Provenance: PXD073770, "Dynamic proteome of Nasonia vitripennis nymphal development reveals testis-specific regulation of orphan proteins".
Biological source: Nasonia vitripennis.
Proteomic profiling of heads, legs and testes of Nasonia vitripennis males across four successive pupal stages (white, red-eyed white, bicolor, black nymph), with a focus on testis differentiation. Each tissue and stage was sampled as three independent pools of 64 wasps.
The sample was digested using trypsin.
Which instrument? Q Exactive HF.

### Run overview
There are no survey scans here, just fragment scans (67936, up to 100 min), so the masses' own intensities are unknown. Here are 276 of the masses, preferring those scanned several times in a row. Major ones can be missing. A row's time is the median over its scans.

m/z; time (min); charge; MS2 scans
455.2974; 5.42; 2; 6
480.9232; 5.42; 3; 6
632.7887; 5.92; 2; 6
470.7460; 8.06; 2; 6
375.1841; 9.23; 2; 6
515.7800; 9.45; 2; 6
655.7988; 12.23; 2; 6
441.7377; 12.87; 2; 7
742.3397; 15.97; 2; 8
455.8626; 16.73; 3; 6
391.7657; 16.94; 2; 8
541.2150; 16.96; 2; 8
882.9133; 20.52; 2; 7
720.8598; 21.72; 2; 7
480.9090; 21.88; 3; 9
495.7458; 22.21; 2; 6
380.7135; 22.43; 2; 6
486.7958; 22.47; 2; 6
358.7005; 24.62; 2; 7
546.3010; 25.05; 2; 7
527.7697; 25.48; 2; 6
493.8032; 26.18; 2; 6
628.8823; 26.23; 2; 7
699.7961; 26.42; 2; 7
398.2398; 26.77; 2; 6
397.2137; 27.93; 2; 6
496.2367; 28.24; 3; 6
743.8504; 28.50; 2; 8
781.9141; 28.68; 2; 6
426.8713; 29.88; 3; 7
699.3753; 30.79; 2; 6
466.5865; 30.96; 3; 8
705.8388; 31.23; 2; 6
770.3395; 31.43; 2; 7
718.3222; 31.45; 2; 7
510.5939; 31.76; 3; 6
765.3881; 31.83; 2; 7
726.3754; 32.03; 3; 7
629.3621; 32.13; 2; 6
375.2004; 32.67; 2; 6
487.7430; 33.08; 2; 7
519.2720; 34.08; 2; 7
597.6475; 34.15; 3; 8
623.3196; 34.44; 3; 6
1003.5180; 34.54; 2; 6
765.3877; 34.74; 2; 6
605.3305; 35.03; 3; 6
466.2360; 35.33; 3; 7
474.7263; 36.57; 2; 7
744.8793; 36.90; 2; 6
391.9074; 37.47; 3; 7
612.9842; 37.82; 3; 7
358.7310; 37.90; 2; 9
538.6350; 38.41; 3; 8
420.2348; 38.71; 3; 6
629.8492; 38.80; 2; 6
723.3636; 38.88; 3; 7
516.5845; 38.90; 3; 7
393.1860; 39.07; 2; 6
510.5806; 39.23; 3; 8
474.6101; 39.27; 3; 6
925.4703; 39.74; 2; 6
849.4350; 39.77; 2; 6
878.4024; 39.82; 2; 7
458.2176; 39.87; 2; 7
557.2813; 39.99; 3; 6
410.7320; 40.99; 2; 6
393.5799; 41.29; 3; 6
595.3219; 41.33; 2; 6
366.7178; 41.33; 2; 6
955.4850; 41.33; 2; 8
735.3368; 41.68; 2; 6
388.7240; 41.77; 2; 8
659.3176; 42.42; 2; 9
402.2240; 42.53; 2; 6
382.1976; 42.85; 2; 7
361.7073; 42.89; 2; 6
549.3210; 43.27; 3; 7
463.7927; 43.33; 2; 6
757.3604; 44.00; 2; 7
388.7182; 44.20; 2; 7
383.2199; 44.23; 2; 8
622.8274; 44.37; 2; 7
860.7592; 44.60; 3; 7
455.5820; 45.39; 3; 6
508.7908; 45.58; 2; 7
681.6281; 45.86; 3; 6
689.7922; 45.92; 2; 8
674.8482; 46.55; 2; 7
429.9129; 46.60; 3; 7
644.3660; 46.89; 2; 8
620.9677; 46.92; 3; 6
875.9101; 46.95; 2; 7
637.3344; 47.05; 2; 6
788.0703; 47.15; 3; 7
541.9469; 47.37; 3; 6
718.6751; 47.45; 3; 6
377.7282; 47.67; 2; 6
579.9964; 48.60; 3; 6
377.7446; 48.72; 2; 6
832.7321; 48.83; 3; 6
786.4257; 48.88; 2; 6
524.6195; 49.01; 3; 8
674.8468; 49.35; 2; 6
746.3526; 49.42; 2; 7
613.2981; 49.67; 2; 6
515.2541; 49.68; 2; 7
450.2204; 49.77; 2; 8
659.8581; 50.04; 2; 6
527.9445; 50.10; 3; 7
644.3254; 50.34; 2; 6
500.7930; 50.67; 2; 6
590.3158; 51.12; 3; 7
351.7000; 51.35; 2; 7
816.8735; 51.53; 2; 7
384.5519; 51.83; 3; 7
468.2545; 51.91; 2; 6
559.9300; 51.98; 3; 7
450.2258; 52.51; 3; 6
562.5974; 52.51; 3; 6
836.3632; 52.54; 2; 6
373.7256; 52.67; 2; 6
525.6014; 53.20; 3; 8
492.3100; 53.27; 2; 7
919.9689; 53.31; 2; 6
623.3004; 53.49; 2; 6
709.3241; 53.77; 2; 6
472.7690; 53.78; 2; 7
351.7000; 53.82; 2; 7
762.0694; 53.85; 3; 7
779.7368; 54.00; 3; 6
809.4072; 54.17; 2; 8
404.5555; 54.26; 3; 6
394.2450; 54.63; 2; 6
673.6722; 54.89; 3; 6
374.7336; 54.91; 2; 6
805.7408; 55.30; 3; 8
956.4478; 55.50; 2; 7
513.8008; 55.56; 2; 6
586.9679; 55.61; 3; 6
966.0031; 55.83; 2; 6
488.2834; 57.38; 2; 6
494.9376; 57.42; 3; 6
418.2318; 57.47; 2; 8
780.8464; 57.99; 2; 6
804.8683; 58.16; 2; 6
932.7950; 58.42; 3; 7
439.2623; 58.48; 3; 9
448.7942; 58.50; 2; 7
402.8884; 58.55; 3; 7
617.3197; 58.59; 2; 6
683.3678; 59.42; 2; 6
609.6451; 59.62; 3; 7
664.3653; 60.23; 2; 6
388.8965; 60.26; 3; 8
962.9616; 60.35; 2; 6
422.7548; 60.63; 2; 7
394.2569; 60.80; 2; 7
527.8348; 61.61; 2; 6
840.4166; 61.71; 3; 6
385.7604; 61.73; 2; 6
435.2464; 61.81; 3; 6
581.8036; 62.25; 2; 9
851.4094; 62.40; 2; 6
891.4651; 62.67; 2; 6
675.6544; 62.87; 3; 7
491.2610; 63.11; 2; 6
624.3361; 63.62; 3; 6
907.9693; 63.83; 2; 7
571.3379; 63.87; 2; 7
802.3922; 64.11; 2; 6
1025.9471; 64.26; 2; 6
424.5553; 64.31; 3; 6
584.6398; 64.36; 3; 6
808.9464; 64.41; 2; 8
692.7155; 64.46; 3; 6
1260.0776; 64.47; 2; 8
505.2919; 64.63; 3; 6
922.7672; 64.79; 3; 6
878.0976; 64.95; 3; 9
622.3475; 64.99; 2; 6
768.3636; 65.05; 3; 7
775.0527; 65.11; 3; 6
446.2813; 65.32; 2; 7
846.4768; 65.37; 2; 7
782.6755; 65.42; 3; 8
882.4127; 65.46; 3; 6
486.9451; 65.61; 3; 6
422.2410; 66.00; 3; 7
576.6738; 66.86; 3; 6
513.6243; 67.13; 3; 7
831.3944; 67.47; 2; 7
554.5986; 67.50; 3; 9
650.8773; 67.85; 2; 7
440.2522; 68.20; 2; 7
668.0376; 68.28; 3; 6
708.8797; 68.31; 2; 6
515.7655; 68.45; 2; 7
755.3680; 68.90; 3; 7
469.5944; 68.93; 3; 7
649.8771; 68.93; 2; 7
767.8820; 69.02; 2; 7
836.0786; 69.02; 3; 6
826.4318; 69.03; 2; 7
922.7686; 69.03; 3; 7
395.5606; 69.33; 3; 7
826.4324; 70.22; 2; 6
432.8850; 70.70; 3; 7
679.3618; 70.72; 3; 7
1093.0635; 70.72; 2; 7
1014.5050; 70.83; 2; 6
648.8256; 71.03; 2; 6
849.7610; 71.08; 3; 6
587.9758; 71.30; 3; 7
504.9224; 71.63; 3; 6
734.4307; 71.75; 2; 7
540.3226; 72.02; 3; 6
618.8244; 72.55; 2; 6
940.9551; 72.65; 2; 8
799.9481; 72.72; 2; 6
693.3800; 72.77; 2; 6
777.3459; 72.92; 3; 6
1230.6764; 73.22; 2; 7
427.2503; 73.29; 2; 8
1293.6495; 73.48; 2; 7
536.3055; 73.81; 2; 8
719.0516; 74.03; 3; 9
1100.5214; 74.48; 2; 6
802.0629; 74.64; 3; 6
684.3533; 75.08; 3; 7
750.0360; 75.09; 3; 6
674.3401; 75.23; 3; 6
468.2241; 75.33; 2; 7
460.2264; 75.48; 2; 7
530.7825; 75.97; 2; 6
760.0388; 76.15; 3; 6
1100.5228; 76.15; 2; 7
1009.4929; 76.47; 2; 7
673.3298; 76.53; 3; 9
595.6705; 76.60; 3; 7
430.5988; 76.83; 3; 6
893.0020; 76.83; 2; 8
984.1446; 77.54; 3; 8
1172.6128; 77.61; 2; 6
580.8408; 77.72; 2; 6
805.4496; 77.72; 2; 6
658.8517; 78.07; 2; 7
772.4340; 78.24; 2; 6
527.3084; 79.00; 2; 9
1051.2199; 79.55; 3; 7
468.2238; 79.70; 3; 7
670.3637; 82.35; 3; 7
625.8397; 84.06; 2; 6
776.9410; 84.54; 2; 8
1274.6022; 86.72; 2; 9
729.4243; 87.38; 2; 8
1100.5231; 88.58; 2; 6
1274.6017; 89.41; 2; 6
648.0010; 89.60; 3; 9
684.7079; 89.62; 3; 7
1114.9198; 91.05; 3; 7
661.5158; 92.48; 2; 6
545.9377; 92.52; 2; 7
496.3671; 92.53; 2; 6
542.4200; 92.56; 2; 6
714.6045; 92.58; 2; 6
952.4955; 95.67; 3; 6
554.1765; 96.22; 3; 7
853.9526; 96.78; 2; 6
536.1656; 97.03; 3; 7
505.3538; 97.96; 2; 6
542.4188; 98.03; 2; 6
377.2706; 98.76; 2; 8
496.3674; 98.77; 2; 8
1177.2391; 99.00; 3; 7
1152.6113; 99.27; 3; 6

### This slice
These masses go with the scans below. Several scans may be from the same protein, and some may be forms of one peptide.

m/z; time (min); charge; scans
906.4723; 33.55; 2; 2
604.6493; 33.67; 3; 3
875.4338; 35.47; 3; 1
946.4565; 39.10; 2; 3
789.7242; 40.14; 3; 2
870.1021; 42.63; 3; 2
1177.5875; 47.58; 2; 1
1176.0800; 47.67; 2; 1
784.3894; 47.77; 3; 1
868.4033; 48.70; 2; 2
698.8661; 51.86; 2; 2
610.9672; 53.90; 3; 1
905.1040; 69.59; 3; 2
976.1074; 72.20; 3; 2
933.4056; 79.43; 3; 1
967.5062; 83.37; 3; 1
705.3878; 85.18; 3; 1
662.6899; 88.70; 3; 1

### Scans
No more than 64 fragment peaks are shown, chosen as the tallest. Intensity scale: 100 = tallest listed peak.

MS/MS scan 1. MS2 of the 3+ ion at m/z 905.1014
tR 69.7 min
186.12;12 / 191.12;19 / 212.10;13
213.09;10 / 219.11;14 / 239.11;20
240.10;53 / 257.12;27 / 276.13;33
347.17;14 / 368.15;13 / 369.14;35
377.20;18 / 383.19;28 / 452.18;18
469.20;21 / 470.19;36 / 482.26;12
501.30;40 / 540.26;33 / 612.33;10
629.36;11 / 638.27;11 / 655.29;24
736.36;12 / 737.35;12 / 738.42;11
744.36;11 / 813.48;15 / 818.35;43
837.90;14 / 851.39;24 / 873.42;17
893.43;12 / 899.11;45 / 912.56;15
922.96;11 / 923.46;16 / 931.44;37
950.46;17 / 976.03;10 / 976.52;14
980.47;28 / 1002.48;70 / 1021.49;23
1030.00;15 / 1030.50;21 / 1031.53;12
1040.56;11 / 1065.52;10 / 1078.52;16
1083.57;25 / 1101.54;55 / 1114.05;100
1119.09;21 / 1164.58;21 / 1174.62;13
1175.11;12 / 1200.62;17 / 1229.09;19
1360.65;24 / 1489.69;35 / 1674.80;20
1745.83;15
Ion assignments: 377.20 = y3, 540.26 = y4, 818.35 = y6, 931.44 = y7, 1002.48 = y8, 1101.54 = y9, 1200.62 = y10, 1360.65 = y11, 1489.69 = y12, 1674.80 = y14, 837.90 = y14^2+, 1745.83 = y15, 873.42 = y15^2+, 922.96 = y16^2+, 980.47 = y17^2+, 1065.52 = y19^2+, 1114.05 = y20^2+, 1164.58 = y21^2+, 1229.09 = y22^2+, 257.12 = b2, 1030.00 = b19^2+, 239.11 = b2-18, 240.10 = b2-17, 368.15 = b3-18, 369.14 = b3-17, 469.20 = b4-18, 470.19 = b4-17, 638.27 = b6-17, 736.36 = b7-18, 737.35 = b7-17, 851.39 = b8-18, 950.46 = b9-18, 1021.49 = b10-18, 1078.52 = b11-18, 899.11 = precursor-18^3+, 186.12 = int(GK), 383.19 = int(PAVD), 482.26 = int(PAVDV), 923.46 = y16^2+ iso1, 1030.50 = b19^2+ iso1
Suggested sequence: QQETPAVDVAGKEC[Carbamidomethyl]VVALYDYTEK - 99%

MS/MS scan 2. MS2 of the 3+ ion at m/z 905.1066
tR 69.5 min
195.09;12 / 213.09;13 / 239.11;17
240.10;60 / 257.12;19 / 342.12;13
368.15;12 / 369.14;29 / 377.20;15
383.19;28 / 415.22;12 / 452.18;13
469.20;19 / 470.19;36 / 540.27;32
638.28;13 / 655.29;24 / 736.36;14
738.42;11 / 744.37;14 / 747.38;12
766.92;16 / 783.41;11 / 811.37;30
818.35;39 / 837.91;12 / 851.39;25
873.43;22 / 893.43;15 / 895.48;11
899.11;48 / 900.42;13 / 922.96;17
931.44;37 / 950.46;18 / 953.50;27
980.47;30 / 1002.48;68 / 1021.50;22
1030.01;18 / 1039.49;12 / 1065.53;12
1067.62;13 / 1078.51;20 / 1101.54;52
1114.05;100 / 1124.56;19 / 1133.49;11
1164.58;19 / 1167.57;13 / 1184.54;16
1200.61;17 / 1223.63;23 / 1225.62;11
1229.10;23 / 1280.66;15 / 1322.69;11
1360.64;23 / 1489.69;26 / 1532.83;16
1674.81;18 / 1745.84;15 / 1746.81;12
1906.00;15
Same precursor as scan 1 and at about the same time. Recurring here: that scan's y15, y15^2+, y16^2+, y17^2+, y19^2+, y20^2+, y21^2+ and y22^2+.
Ion assignments: 377.20 = y3, 540.27 = y4, 655.29 = y5, 818.35 = y6, 931.44 = y7, 1002.48 = y8, 1101.54 = y9, 1200.61 = y10, 1360.64 = y11, 1489.69 = y12, 1674.81 = y14, 837.91 = y14^2+, 1745.84 = y15, 873.43 = y15^2+, 922.96 = y16^2+, 980.47 = y17^2+, 1065.53 = y19^2+, 1114.05 = y20^2+, 1164.58 = y21^2+, 1229.10 = y22^2+, 257.12 = b2, 1030.01 = b19^2+, 239.11 = b2-18, 240.10 = b2-17, 368.15 = b3-18, 369.14 = b3-17, 469.20 = b4-18, 470.19 = b4-17, 638.28 = b6-17, 736.36 = b7-18, 851.39 = b8-18, 950.46 = b9-18, 1021.50 = b10-18, 1078.51 = b11-18, 899.11 = precursor-18^3+, 383.19 = int(PAVD)
Suggested sequence: QQETPAVDVAGKEC[Carbamidomethyl]VVALYDYTEK - 99%

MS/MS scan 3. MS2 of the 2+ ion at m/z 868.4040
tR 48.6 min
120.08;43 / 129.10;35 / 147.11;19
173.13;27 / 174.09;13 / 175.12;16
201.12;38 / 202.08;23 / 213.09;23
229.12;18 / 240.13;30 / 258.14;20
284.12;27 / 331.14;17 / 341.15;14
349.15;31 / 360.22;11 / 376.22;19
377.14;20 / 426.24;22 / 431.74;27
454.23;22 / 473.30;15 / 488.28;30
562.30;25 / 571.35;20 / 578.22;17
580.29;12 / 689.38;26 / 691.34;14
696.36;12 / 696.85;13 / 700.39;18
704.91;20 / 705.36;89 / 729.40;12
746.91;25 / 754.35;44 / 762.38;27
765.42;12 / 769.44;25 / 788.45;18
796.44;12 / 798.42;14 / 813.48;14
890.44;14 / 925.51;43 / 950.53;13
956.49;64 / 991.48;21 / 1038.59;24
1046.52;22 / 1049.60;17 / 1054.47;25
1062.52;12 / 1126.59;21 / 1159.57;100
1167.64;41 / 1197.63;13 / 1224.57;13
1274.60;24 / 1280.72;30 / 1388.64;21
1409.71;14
Ion assignments: 175.12 = y1, 729.40 = y6, 1054.47 = y9, 1224.57 = y11, 754.35 = y14^2+, 229.12 = b2, 798.42 = y7-98, 956.49 = y9-98, 1126.59 = y11-98, 1197.63 = y12-98, 1409.71 = y14-98, 705.36 = y14-98^2+, 201.12 = a2, 240.13 = int(GLS-18), 258.14 = int(GLS), 284.12 = int(PDA), 341.15 = int(PDAG), 454.23 = int(PDAGL)
Suggested sequence: VEPDAGLSAS[Phospho]QQNLAR - 85%

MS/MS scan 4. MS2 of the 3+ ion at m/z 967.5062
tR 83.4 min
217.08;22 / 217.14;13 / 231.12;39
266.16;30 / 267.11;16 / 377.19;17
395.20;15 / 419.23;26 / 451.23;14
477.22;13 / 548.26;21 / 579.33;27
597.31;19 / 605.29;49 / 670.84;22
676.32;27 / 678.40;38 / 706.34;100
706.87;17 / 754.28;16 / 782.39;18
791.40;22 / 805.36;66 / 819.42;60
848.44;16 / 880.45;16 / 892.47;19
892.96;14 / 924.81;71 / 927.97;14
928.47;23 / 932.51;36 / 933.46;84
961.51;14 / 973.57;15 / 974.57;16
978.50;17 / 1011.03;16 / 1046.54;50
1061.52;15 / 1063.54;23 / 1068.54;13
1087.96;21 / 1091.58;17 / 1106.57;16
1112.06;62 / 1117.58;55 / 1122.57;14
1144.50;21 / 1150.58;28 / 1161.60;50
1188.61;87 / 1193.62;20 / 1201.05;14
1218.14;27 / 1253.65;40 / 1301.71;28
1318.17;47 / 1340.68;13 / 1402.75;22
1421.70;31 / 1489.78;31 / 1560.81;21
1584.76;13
Ion assignments: 477.22 = y4, 548.26 = y5, 676.32 = y6, 805.36 = y7, 933.46 = y8, 1046.54 = y9, 1117.58 = y10, 1188.61 = y11, 1301.71 = y12, 1402.75 = y13, 1489.78 = y14, 1560.81 = y15, 1011.03 = y19^2+, 1068.54 = y20^2+, 1112.06 = y21^2+, 1161.60 = y22^2+, 1218.14 = y23^2+, 1253.65 = y24^2+, 1318.17 = y25^2+, 924.81 = y26^3+, 266.16 = b2, 395.20 = b3, 579.33 = b5, 678.40 = b6, 880.45 = b8, 1122.57 = b10, 1193.62 = b11, 597.31 = b11^2+, 1340.68 = b12, 670.84 = b12^2+, 892.47 = b17^2+, 927.97 = b18^2+, 377.19 = b3-18, 791.40 = b15-18^2+, 848.44 = b16-17^2+, 961.51 = precursor-18^3+, 267.11 = int(HE), 451.23 = int(HEAL), 928.47 = b18^2+ iso1
Suggested sequence: KHEALVSDLEAFASTIAALKEQAAAC[Carbamidomethyl]R - 99%

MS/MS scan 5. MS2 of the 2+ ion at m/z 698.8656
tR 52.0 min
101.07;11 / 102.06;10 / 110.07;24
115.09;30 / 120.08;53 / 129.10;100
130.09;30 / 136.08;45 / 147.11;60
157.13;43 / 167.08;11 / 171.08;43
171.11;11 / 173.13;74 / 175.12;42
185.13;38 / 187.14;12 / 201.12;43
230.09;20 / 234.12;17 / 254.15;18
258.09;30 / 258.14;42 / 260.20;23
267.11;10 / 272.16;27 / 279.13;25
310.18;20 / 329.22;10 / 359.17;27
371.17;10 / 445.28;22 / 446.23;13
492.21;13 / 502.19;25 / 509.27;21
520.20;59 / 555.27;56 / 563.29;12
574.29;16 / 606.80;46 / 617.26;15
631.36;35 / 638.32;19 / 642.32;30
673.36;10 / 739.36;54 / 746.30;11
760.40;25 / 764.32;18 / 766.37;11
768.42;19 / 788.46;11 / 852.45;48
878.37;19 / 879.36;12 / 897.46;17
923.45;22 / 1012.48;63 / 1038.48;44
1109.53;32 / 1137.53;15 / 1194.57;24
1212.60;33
Ion assignments: 147.11 = y1, 260.20 = y2, 445.28 = y4, 631.36 = y5, 897.46 = y7, 1012.48 = y8, 563.29 = y9^2+, 1212.60 = y10, 606.80 = y10^2+, 642.32 = y11^2+, 185.13 = b2, 272.16 = b3, 766.37 = b7, 1137.53 = b10, 129.10 = y1-18, 130.09 = y1-17, 254.15 = b3-18, 157.13 = a2, 1109.53 = a10, 101.07 = imm Q, 102.06 = imm E, 110.07 = imm H
Suggested sequence: LASLDEHWGQLK - 99%

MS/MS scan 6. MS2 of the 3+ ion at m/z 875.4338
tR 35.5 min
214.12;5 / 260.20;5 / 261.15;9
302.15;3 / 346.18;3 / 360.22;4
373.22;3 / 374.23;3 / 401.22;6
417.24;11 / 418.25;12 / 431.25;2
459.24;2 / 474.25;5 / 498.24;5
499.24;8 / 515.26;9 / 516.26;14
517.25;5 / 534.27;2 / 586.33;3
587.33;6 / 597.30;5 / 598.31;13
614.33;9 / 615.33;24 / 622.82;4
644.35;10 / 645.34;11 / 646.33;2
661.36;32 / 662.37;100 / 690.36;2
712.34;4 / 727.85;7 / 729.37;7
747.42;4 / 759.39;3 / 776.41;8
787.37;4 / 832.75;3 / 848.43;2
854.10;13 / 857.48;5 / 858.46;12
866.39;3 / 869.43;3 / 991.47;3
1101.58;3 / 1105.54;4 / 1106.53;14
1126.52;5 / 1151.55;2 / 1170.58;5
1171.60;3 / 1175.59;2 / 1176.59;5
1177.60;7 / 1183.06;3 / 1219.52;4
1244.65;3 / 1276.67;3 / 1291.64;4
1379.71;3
Ion assignments: 260.20 = y2, 747.42 = y7, 1106.53 = y10, 1291.64 = y12, 646.33 = y12^2+, 727.85 = y13^2+, 1170.58 = b10, 1126.52 = b20^2+, 1183.06 = b21^2+, 854.10 = precursor-64^3+, 869.43 = precursor-18^3+
Suggested sequence: EKRPIVM[Oxidation]NADYGKDEDSSEALLK - 90%

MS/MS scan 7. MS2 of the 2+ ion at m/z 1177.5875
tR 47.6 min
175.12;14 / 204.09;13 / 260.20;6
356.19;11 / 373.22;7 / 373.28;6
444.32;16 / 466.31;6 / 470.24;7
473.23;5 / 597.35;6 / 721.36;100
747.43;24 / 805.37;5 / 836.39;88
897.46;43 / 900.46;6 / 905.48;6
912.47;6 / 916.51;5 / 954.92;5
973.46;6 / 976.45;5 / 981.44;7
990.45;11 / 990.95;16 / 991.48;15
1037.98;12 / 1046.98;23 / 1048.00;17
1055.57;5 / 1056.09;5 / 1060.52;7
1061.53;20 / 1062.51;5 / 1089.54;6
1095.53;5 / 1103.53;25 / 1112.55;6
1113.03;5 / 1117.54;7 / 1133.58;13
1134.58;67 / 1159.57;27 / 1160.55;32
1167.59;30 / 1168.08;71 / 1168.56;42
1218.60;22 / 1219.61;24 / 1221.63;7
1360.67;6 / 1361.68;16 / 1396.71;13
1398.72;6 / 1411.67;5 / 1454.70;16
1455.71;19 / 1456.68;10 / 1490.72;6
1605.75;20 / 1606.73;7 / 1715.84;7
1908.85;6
Ion assignments: 260.20 = y2, 373.28 = y3, 444.32 = y4, 747.43 = y7, 991.48 = y9, 1454.70 = y13, 466.31 = b4, 597.35 = b5, 897.46 = b8, 1060.52 = b9, 1117.54 = b10, 1360.67 = b12, 981.44 = b18-17^2+, 1037.98 = b19-17^2+, 1061.53 = b9 iso1, 1361.68 = b12 iso1, 1455.71 = y13 iso1
Suggested sequence: RPIVMNADYGKDEDSSEALLK isolated at M+3 - 99%

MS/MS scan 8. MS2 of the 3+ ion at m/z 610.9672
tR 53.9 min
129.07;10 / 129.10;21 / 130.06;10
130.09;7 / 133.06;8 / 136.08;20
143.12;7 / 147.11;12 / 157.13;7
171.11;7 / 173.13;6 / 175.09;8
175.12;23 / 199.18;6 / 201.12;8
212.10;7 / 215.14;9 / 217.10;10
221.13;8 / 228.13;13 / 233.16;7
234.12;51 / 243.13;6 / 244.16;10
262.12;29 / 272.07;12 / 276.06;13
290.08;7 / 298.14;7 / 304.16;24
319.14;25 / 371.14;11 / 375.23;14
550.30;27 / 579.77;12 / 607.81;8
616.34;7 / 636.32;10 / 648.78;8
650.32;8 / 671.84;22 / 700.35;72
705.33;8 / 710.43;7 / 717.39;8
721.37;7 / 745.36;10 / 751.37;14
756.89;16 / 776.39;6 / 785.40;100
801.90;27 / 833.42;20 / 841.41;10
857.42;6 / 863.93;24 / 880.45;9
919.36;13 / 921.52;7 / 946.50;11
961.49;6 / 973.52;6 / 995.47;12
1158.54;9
Ion assignments: 175.12 = y1, 616.34 = y5, 717.39 = y6, 880.45 = y7, 995.47 = y8, 1158.54 = y9, 579.77 = y9^2+, 636.32 = y10^2+, 671.84 = y11^2+, 721.37 = y12^2+, 290.08 = b2, 272.07 = b2-18, 371.14 = b3-18, 136.08 = imm Y
Suggested sequence: EC[Carbamidomethyl]VVALYDYTEKSPR isolated at M+1 - 99%

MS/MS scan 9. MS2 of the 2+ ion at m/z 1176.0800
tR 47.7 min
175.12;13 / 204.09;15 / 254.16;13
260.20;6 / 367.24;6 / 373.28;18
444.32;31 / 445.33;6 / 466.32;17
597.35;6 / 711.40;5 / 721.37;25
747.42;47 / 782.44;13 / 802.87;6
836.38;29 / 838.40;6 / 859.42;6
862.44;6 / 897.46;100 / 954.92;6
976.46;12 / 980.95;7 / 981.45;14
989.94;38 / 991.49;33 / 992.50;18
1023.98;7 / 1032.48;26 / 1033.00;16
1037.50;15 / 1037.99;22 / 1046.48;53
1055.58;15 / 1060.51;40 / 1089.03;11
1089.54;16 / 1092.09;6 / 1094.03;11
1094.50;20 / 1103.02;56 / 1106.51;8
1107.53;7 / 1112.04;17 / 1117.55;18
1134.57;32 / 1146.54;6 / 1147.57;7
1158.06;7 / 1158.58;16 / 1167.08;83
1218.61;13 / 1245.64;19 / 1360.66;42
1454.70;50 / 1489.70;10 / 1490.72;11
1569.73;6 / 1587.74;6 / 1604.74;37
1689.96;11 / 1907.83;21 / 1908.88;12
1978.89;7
Compared with scan 6, the neutral mass is about 273.13 Da lighter. The peaks in common include that scan's y2 and y7. Shifted by that mass, divided by the ion's charge: that scan's b10 to 897.46 (b8 here), b20^2+ to 989.94 (b18^2+ here), b21^2+ to 1046.48 (b19^2+ here).
Ion assignments: 260.20 = y2, 373.28 = y3, 444.32 = y4, 747.42 = y7, 862.44 = y8, 991.49 = y9, 1106.51 = y10, 1454.70 = y13, 1569.73 = y14, 254.16 = b2, 367.24 = b3, 466.32 = b4, 597.35 = b5, 711.40 = b6, 782.44 = b7, 897.46 = b8, 1060.51 = b9, 1117.55 = b10, 1245.64 = b11, 1360.66 = b12, 1489.70 = b13, 1604.74 = b14, 802.87 = b14^2+, 1907.83 = b17, 1978.89 = b18, 989.94 = b18^2+, 1046.48 = b19^2+, 1103.02 = b20^2+, 1089.03 = y20-18^2+, 1587.74 = b14-17, 980.95 = b18-18^2+, 981.45 = b18-17^2+, 1037.50 = b19-18^2+, 1037.99 = b19-17^2+, 1094.03 = b20-18^2+, 1094.50 = b20-17^2+, 1089.54 = a10, 1167.08 = precursor-18^2+
Suggested sequence: RPIVMNADYGKDEDSSEALLK - 99%

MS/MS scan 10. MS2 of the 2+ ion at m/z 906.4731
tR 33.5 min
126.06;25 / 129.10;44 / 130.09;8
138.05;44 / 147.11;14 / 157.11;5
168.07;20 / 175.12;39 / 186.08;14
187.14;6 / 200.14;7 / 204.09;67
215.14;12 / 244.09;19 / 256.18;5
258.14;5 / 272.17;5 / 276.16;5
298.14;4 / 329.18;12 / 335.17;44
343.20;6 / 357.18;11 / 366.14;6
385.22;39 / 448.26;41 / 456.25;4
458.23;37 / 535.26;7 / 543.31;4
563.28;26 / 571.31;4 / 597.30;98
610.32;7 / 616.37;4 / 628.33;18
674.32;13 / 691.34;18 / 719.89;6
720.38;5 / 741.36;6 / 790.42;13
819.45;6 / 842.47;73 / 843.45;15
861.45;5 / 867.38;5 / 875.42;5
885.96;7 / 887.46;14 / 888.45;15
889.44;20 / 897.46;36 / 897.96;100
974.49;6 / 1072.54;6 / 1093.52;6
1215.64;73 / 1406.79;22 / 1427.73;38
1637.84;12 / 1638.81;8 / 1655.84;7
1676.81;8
Ion assignments: 175.12 = y1, 887.46 = y8, 974.49 = y9, 1215.64 = y12, 1427.73 = y14, 1655.84 = y16, 256.18 = b2, 385.22 = b3, 597.30 = b5, 1637.84 = b16, 157.11 = y1-18, 456.25 = y4-17, 1638.81 = y16-17, 897.46 = precursor-18^2+, 897.96 = precursor-17^2+, 244.09 = int(DAG), 258.14 = int(GLS), 329.18 = int(AGLS), 357.18 = int(DAGL)
Suggested sequence: RVEPDAGLSASQQNLAR - 90%

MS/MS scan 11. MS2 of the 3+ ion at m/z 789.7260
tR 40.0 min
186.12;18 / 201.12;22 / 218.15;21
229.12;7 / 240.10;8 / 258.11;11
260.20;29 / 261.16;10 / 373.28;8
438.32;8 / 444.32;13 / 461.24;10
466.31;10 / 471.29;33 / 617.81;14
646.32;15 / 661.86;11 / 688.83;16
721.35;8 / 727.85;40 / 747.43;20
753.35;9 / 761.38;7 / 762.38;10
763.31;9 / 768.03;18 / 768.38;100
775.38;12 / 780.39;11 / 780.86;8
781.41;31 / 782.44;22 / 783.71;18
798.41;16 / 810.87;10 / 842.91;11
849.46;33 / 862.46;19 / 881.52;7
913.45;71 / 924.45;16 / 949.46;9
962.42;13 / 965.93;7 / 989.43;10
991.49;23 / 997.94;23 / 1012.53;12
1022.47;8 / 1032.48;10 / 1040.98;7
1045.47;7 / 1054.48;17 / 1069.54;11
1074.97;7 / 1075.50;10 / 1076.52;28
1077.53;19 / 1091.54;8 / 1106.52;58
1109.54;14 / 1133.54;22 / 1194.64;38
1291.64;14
Relative to scan 9, this peptide measures about 16.01 Da heavier. Shared peaks include scan 9's b4, y2, y3, y4, y7, y8, y9 and y10. Shifted by that mass, divided by the ion's charge: scan 9's b8 to 913.45, b9 to 1076.52, b10 to 1133.54, b14^2+ to 810.87, b18^2+ to 997.94.
Ion assignments: 260.20 = y2, 373.28 = y3, 444.32 = y4, 747.43 = y7, 862.46 = y8, 991.49 = y9, 1106.52 = y10, 617.81 = y11^2+, 1291.64 = y12, 646.32 = y12^2+, 727.85 = y13^2+, 466.31 = b4, 913.45 = b8, 1076.52 = b9, 1133.54 = b10, 688.83 = b12^2+, 753.35 = b13^2+, 810.87 = b14^2+, 962.42 = b17^2+, 997.94 = b18^2+, 1054.48 = b19^2+, 849.46 = b8-64, 1012.53 = b9-64, 1069.54 = b10-64, 989.43 = b18-17^2+, 1045.47 = b19-18^2+, 438.32 = a4, 768.38 = precursor-64^3+, 783.71 = precursor-18^3+, 186.12 = int(GK)
Suggested sequence: RPIVM[Oxidation]NADYGKDEDSSEALLK - 90%

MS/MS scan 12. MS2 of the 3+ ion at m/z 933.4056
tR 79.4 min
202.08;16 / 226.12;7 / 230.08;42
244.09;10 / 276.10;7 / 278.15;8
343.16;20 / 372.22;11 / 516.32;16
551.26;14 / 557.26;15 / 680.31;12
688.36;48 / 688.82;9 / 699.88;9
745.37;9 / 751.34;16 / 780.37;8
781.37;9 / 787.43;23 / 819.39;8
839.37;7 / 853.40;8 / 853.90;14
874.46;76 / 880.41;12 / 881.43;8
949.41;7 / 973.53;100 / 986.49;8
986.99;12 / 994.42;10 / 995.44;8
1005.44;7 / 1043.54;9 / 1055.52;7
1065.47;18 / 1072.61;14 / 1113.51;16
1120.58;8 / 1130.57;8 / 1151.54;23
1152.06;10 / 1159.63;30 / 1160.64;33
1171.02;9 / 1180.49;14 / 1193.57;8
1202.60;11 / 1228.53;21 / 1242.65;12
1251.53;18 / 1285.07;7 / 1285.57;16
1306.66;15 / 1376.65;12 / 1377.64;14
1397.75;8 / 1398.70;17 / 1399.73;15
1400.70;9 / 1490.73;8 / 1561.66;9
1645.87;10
Ion assignments: 278.15 = y2, 551.26 = y4, 680.31 = y5, 751.34 = y6, 994.42 = y8, 1065.47 = y9, 1180.49 = y10, 1251.53 = y11, 1561.66 = y13, 949.41 = y16^2+, 1113.51 = y19^2+, 1171.02 = y20^2+, 1228.53 = y21^2+, 1285.07 = y22^2+, 230.08 = b2, 343.16 = b3, 202.08 = a2, 1285.57 = y22^2+ iso1
Suggested sequence: NDLDDSLQAHQYFADANEAESWMK - 99%

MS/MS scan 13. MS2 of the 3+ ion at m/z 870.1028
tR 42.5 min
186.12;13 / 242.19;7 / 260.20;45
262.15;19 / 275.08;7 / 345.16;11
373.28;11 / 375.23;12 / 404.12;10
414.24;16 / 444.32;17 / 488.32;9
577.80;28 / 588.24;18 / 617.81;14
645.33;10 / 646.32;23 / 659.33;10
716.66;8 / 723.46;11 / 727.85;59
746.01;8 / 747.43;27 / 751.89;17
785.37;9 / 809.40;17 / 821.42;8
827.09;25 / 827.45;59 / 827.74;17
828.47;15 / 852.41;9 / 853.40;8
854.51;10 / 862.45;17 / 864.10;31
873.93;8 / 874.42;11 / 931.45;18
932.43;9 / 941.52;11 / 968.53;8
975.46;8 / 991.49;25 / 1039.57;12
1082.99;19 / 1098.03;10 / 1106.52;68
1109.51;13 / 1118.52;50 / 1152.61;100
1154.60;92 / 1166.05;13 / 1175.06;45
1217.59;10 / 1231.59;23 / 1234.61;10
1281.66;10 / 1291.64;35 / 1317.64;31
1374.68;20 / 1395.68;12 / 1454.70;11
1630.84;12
Compared with scan 6, this peptide measures about 15.99 Da lighter. The peaks in common include that scan's y2, y7, y10, y12 and y13^2+. Moved by the same mass, divided by the ion's charge: that scan's b10 to 1154.60, b20^2+ to 1118.52, b21^2+ to 1175.06.
Ion assignments: 260.20 = y2, 373.28 = y3, 444.32 = y4, 747.43 = y7, 862.45 = y8, 991.49 = y9, 1106.52 = y10, 1234.61 = y11, 617.81 = y11^2+, 1291.64 = y12, 646.32 = y12^2+, 1454.70 = y13, 727.85 = y13^2+, 785.37 = y14^2+, 1098.03 = y20^2+, 827.09 = y22^3+, 414.24 = b3, 723.46 = b6, 968.53 = b8, 1039.57 = b9, 1154.60 = b10, 577.80 = b10^2+, 1317.64 = b11, 659.33 = b11^2+, 1374.68 = b12, 751.89 = b13^2+, 809.40 = b14^2+, 873.93 = b15^2+, 931.45 = b16^2+, 1082.99 = b19^2+, 1118.52 = b20^2+, 1175.06 = b21^2+, 1231.59 = b22^2+, 242.19 = y2-18, 1217.59 = y11-17, 1109.51 = b20-18^2+, 1166.05 = b21-18^2+, 864.10 = precursor-18^3+, 186.12 = int(GK)
Suggested sequence: EKRPIVMNADYGKDEDSSEALLK - 98%
Likely interfering peptide: LAC[Carbamidomethyl]NEPNNPNQLISR, charge 2, m/z 870.44; its peaks: 262.15 = y2, 345.16 = b3, 375.23 = y3, 488.32 = y4, 588.24 = b5, 941.52 = y8, 1152.61 = y10, 1281.66 = y11

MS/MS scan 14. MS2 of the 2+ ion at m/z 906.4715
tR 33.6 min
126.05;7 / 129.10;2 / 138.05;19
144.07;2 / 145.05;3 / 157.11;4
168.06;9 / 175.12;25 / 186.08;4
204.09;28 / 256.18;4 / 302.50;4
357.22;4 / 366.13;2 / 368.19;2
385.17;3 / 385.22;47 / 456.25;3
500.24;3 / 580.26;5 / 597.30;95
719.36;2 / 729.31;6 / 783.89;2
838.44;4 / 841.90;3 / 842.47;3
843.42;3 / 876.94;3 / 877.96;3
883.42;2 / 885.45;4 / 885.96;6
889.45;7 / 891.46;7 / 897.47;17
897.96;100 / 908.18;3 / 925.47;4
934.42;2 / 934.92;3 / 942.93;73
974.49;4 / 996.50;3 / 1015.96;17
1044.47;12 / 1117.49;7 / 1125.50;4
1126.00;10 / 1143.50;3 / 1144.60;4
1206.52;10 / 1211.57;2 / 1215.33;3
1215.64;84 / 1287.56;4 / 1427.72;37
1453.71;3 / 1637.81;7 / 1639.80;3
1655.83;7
The same precursor as scan 10 and at about the same time. Recurring here: scan 10's b3, b5, b16, y1, y9, y12, y14 and y16.
Ion assignments: 175.12 = y1, 974.49 = y9, 1144.60 = y11, 1215.64 = y12, 1427.72 = y14, 1655.83 = y16, 256.18 = b2, 385.22 = b3, 597.30 = b5, 838.44 = b8, 925.47 = b9, 996.50 = b10, 1453.71 = b14, 783.89 = b15^2+, 1637.81 = b16, 157.11 = y1-18, 456.25 = y4-17, 368.19 = b3-17, 580.26 = b5-17, 357.22 = a3, 897.47 = precursor-18^2+, 897.96 = precursor-17^2+
Suggested sequence: RVEPDAGLSASQQNLAR - 99%

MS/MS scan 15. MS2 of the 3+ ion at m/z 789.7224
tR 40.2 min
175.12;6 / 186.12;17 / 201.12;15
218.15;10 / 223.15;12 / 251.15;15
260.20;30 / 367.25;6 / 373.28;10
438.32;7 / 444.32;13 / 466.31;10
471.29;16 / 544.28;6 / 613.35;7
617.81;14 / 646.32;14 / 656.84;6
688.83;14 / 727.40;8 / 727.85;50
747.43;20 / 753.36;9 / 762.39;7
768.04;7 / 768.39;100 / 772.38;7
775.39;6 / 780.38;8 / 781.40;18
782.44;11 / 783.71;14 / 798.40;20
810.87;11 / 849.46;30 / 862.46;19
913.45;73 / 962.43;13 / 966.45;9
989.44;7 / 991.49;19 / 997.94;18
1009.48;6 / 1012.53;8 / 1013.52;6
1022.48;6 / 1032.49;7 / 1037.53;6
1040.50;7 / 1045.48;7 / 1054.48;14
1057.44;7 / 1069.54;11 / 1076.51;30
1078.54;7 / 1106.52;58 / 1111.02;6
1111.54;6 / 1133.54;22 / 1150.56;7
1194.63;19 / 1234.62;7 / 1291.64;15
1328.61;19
The same precursor as scan 11 and at about the same time. Shared peaks include scan 11's y7, y8, y9, y10, y11^2+, y12, y12^2+ and y13^2+.
Ion assignments: 260.20 = y2, 373.28 = y3, 444.32 = y4, 747.43 = y7, 862.46 = y8, 991.49 = y9, 1106.52 = y10, 1234.62 = y11, 617.81 = y11^2+, 1291.64 = y12, 646.32 = y12^2+, 727.85 = y13^2+, 367.25 = b3, 466.31 = b4, 613.35 = b5, 727.40 = b6, 913.45 = b8, 1076.51 = b9, 1133.54 = b10, 688.83 = b12^2+, 753.36 = b13^2+, 810.87 = b14^2+, 962.43 = b17^2+, 997.94 = b18^2+, 1054.48 = b19^2+, 1111.02 = b20^2+, 175.12 = b3-18^2+, 781.40 = b7-17, 849.46 = b8-64, 1069.54 = b10-64, 989.44 = b18-17^2+, 1045.48 = b19-18^2+, 438.32 = a4, 768.39 = precursor-64^3+, 783.71 = precursor-18^3+, 186.12 = int(GK)
Suggested sequence: RPIVM[Oxidation]NADYGKDEDSSEALLK - 99%

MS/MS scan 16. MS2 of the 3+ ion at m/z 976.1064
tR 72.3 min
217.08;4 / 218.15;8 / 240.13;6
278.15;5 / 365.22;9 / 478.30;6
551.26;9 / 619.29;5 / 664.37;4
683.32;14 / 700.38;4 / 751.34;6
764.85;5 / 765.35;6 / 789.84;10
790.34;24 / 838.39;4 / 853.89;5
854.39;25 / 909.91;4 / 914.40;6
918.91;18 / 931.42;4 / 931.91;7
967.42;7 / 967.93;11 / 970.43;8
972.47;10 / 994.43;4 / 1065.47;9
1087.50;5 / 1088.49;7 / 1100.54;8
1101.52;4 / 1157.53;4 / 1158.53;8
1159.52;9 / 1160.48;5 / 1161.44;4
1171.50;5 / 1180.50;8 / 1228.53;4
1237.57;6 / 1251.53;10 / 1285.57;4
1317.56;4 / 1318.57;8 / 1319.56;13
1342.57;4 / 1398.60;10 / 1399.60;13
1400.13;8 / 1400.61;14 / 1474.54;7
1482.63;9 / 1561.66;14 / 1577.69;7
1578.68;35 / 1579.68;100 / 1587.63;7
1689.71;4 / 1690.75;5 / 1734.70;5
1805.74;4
Against scan 12, this peptide measures about 128.10 Da heavier. Shared peaks include that scan's y4, y6, y8, y9, y10, y11, y13 and y21^2+.
Ion assignments: 278.15 = y2, 551.26 = y4, 751.34 = y6, 994.43 = y8, 1065.47 = y9, 1180.50 = y10, 1251.53 = y11, 1398.60 = y12, 1561.66 = y13, 1689.71 = y14, 1228.53 = y21^2+, 1342.57 = y23^2+, 1399.60 = y24^2+, 1237.57 = b11, 619.29 = b11^2+, 683.32 = b12^2+, 764.85 = b13^2+, 838.39 = b14^2+, 931.42 = b16^2+, 1088.49 = b19^2+, 970.43 = precursor-17^3+, 765.35 = b13^2+ iso1
Suggested sequence: KNDLDDSLQAHQYFADANEAESWMK - 99%
Likely interfering peptide: DEKPYC[Carbamidomethyl]ADC[Carbamidomethyl]FGELFAK, charge 2, m/z 975.42; its peaks: 218.15 = y2, 365.22 = y3, 478.30 = y4, 1157.53 = y10, 1317.56 = y11

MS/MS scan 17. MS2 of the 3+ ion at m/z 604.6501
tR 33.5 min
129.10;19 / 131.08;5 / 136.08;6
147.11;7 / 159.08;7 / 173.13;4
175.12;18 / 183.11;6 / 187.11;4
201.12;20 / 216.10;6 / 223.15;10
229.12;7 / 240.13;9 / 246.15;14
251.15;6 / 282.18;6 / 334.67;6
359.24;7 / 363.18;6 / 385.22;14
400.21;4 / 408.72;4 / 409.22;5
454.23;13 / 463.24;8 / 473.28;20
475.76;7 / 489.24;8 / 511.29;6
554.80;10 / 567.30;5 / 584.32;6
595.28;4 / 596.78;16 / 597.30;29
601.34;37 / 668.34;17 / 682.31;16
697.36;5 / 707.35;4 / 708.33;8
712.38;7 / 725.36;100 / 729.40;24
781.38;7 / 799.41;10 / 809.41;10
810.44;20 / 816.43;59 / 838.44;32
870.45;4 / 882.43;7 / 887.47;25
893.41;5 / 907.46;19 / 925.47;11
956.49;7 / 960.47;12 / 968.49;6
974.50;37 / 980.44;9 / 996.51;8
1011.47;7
The same neutral mass as scan 14, at another charge and at about the same time. Shared peaks include that scan's b3, b5, b8, b9, b10, y1 and y9.
Ion assignments: 175.12 = y1, 246.15 = y2, 359.24 = y3, 473.28 = y4, 601.34 = y5, 729.40 = y6, 816.43 = y7, 408.72 = y7^2+, 887.47 = y8, 974.50 = y9, 385.22 = b3, 597.30 = b5, 668.34 = b6, 334.67 = b6^2+, 725.36 = b7, 363.18 = b7^2+, 838.44 = b8, 925.47 = b9, 463.24 = b9^2+, 996.51 = b10, 712.38 = y6-17, 799.41 = y7-17, 400.21 = y7-17^2+, 870.45 = y8-17, 956.49 = y9-18, 707.35 = b7-18, 708.33 = b7-17, 907.46 = b9-18, 454.23 = b9-18^2+, 697.36 = a7, 810.44 = a8, 131.08 = int(SA-28), 159.08 = int(SA), 173.13 = int(LS-28), 183.11 = int(LS-18), 201.12 = int(LS), 216.10 = int(SQ), 229.12 = int(VE)
Suggested sequence: RVEPDAGLSASQQNLAR - 99%

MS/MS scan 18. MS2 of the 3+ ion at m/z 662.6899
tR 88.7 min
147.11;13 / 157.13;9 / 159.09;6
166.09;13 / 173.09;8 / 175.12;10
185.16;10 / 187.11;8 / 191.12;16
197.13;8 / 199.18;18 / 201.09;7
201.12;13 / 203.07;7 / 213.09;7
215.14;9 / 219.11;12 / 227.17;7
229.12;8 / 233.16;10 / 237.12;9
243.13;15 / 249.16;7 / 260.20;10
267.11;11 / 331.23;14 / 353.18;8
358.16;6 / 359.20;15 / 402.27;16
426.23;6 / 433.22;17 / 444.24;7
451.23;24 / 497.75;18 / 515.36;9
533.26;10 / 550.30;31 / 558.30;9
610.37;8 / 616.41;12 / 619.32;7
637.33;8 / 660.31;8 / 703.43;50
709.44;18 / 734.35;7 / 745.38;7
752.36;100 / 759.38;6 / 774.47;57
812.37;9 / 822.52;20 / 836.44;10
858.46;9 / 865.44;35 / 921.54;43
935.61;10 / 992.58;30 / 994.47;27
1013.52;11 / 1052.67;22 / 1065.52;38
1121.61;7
Ion assignments: 147.11 = y1, 260.20 = y2, 331.23 = y3, 402.27 = y4, 515.36 = y5, 703.43 = y7, 774.47 = y8, 921.54 = y9, 992.58 = y10, 1121.61 = y11, 267.11 = b2, 451.23 = b4, 550.30 = b5, 637.33 = b6, 752.36 = b7, 865.44 = b8, 433.22 = b8^2+, 497.75 = b9^2+, 1065.52 = b10, 533.26 = b10^2+, 619.32 = b6-18, 734.35 = b7-18, 173.09 = int(EA-28), 187.11 = int(VS), 191.12 = int(AF-28), 197.13 = int(TI-18), 201.09 = int(EA), 201.12 = int(DL-28), 203.07 = int(SD), 215.14 = int(TI), 219.11 = int(AF), 229.12 = int(DL), 243.13 = int(LE), 358.16 = int(DLE)
Suggested sequence: HEALVSDLEAFASTIAALK - 99%

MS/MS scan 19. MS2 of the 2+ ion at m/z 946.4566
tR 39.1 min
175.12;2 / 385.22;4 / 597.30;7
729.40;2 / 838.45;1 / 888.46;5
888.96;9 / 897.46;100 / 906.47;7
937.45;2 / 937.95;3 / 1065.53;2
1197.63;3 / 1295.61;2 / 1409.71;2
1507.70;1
Ion assignments: 175.12 = y1, 729.40 = y6, 1295.61 = y12, 1507.70 = y14, 385.22 = b3, 597.30 = b5, 838.45 = b8, 1197.63 = y12-98, 1409.71 = y14-98, 1065.53 = b11-98, 897.46 = precursor-98^2+, 937.45 = precursor-18^2+, 937.95 = precursor-17^2+
Suggested sequence: RVEPDAGLS[Phospho]ASQQNLAR - 45% / RVEPDAGLSAS[Phospho]QQNLAR - 45%

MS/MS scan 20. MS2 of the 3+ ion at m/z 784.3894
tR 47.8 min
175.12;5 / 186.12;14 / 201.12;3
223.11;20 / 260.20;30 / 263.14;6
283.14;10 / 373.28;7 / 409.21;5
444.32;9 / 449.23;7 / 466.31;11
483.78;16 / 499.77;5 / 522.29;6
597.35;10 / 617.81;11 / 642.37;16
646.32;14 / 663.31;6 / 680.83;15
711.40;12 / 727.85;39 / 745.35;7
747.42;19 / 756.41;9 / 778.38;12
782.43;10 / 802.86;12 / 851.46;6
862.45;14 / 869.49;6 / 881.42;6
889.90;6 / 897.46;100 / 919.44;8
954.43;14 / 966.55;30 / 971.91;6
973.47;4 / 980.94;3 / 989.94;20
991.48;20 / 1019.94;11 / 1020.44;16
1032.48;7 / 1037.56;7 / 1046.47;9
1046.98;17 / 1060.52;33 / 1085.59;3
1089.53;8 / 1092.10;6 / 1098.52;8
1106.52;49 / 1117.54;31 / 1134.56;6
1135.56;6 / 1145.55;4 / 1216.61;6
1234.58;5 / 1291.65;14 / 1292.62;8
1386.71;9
Same neutral mass as scan 9, in a different charge state and at about the same time. The peaks in common include scan 9's b19^2+, y2, y3, y4, y7, y8, y9 and y10.
Ion assignments: 260.20 = y2, 373.28 = y3, 444.32 = y4, 747.42 = y7, 862.45 = y8, 991.48 = y9, 1106.52 = y10, 617.81 = y11^2+, 1291.65 = y12, 646.32 = y12^2+, 727.85 = y13^2+, 466.31 = b4, 597.35 = b5, 711.40 = b6, 782.43 = b7, 897.46 = b8, 449.23 = b8^2+, 1060.52 = b9, 1117.54 = b10, 680.83 = b12^2+, 745.35 = b13^2+, 802.86 = b14^2+, 889.90 = b16^2+, 954.43 = b17^2+, 989.94 = b18^2+, 1046.47 = b19^2+, 973.47 = y9-18, 1216.61 = y11-18, 1089.53 = y20-17^2+, 175.12 = b3-18^2+, 980.94 = b18-18^2+, 778.38 = precursor-18^3+, 186.12 = int(GK), 1046.98 = b19^2+ iso1
Suggested sequence: RPIVMNADYGKDEDSSEALLK - 99%

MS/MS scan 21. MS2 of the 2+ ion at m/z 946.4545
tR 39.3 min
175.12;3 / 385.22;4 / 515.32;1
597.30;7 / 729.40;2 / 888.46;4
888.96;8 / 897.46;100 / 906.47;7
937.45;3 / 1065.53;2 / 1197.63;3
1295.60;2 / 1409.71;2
Ion assignments: 175.12 = y1, 729.40 = y6, 1295.60 = y12, 385.22 = b3, 597.30 = b5, 1197.63 = y12-98, 1409.71 = y14-98, 1065.53 = b11-98, 897.46 = precursor-98^2+, 937.45 = precursor-18^2+
Suggested sequence: RVEPDAGLSAS[Phospho]QQNLAR - 45% / RVEPDAGLS[Phospho]ASQQNLAR - 40%

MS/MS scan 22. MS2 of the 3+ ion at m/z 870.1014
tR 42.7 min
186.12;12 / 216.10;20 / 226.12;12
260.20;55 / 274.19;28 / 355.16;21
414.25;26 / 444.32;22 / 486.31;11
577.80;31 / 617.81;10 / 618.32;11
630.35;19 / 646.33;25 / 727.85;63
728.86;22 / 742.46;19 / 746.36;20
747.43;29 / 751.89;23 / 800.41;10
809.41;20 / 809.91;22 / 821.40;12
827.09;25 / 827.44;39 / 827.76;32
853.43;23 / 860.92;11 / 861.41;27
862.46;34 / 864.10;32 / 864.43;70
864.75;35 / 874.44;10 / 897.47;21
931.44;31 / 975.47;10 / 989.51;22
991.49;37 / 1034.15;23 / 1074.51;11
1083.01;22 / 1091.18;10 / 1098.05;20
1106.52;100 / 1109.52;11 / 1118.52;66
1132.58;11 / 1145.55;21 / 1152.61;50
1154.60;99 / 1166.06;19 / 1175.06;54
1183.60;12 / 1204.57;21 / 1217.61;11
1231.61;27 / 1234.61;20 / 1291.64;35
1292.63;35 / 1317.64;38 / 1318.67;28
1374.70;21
Same precursor as scan 13 and at about the same time. Shared peaks include that scan's y9, y10, y11, y11^2+, y12, y12^2+, y13^2+ and y22^3+.
Ion assignments: 260.20 = y2, 444.32 = y4, 747.43 = y7, 862.46 = y8, 991.49 = y9, 1106.52 = y10, 1234.61 = y11, 617.81 = y11^2+, 1291.64 = y12, 646.33 = y12^2+, 727.85 = y13^2+, 827.09 = y22^3+, 414.25 = b3, 1154.60 = b10, 577.80 = b10^2+, 1374.70 = b12, 751.89 = b13^2+, 809.41 = b14^2+, 931.44 = b16^2+, 1083.01 = b19^2+, 1118.52 = b20^2+, 1175.06 = b21^2+, 1231.61 = b22^2+, 1217.61 = y11-17, 800.41 = b14-18^2+, 1109.52 = b20-18^2+, 1166.06 = b21-18^2+, 864.10 = precursor-18^3+, 864.43 = precursor-17^3+, 186.12 = int(GK), 618.32 = y11^2+ iso1, 809.91 = b14^2+ iso1, 1292.63 = y12 iso1
Suggested sequence: EKRPIVMNADYGKDEDSSEALLK - 98%

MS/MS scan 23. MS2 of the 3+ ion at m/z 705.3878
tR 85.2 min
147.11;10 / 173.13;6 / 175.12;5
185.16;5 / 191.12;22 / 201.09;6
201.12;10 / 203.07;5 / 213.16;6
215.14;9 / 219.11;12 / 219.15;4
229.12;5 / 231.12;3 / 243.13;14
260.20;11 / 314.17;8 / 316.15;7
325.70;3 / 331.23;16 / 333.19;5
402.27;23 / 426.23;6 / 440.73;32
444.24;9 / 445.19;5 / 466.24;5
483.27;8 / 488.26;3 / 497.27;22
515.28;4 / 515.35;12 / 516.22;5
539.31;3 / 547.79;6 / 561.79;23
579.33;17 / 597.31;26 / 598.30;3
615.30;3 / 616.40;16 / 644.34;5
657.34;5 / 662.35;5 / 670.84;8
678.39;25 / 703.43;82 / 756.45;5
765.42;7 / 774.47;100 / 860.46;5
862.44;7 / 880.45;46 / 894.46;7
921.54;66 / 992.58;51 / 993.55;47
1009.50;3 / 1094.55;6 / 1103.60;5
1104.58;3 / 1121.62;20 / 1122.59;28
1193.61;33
Compared with scan 18, the neutral mass is about 128.09 Da heavier. The peaks in common include scan 18's y3, y4, y5, y7, y8, y9, y10 and y11. Shifted by that mass, divided by the ion's charge: that scan's b4 to 579.33 (b5 here), b5 to 678.39 (b6 here), b6 to 765.42 (b7 here), b7 to 880.45 (b8 here), b8^2+ to 497.27 (b9^2+ here).
Ion assignments: 147.11 = y1, 260.20 = y2, 331.23 = y3, 402.27 = y4, 515.35 = y5, 616.40 = y6, 703.43 = y7, 774.47 = y8, 921.54 = y9, 992.58 = y10, 1121.62 = y11, 466.24 = b4, 579.33 = b5, 678.39 = b6, 765.42 = b7, 880.45 = b8, 440.73 = b8^2+, 497.27 = b9^2+, 561.79 = b10^2+, 1193.61 = b11, 597.31 = b11^2+, 670.84 = b12^2+, 1103.60 = y11-18, 862.44 = b8-18, 488.26 = b9-18^2+, 185.16 = int(LV-28), 191.12 = int(AF-28), 201.09 = int(EA), 201.12 = int(DL-28), 203.07 = int(SD), 213.16 = int(LV), 215.14 = int(TI), 219.11 = int(AF), 229.12 = int(DL), 243.13 = int(LE), 314.17 = int(EAL), 316.15 = int(SDL)
Suggested sequence: KHEALVSDLEAFASTIAALK - 99%

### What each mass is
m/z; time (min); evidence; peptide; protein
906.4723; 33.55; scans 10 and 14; RVEPDAGLSASQQNLAR; Spectrin alpha chain (A0A7M7IPM5)
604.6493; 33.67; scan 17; RVEPDAGLSASQQNLAR; Spectrin alpha chain (A0A7M7IPM5)
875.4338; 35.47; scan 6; EKRPIVM[Oxidation]NADYGKDEDSSEALLK; Spectrin alpha chain (A0A7M7IPM5)
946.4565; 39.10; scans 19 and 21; RVEPDAGLS[Phospho]ASQQNLAR (site uncertain); Spectrin alpha chain (A0A7M7IPM5)
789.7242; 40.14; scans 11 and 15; RPIVM[Oxidation]NADYGKDEDSSEALLK; Spectrin alpha chain (A0A7M7IPM5)
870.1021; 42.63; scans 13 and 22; EKRPIVMNADYGKDEDSSEALLK; Spectrin alpha chain (A0A7M7IPM5)
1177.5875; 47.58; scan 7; RPIVMNADYGKDEDSSEALLK isolated at M+3; Spectrin alpha chain (A0A7M7IPM5)
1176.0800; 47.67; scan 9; RPIVMNADYGKDEDSSEALLK; Spectrin alpha chain (A0A7M7IPM5)
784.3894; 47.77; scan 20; RPIVMNADYGKDEDSSEALLK; Spectrin alpha chain (A0A7M7IPM5)
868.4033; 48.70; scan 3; VEPDAGLSAS[Phospho]QQNLAR; Spectrin alpha chain (A0A7M7IPM5)
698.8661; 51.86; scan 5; LASLDEHWGQLK; Spectrin alpha chain (A0A7M7IPM5)
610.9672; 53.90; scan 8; EC[Carbamidomethyl]VVALYDYTEKSPR isolated at M+1; Spectrin alpha chain (A0A7M7IPM5)
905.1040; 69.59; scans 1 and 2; QQETPAVDVAGKEC[Carbamidomethyl]VVALYDYTEK; Spectrin alpha chain (A0A7M7IPM5)
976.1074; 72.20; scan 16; KNDLDDSLQAHQYFADANEAESWMK; Spectrin alpha chain (A0A7M7IPM5)
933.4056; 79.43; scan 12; NDLDDSLQAHQYFADANEAESWMK; Spectrin alpha chain (A0A7M7IPM5)
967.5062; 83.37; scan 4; KHEALVSDLEAFASTIAALKEQAAAC[Carbamidomethyl]R; Spectrin alpha chain (A0A7M7IPM5)
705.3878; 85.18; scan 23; KHEALVSDLEAFASTIAALK; Spectrin alpha chain (A0A7M7IPM5)
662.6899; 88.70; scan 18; HEALVSDLEAFASTIAALK; Spectrin alpha chain (A0A7M7IPM5)

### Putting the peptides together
- Scans 1, 2, 3, 4, 5, 6, 7, 8, 9, 10, 11, 12, 13, 14, 15, 16, 17, 18, 19, 20, 21, 22 and 23: 12 peptides of Spectrin alpha chain (A0A7M7IPM5). These scans cover residues 870-881, 888-989 and 1028-1044 of its 2436 residues.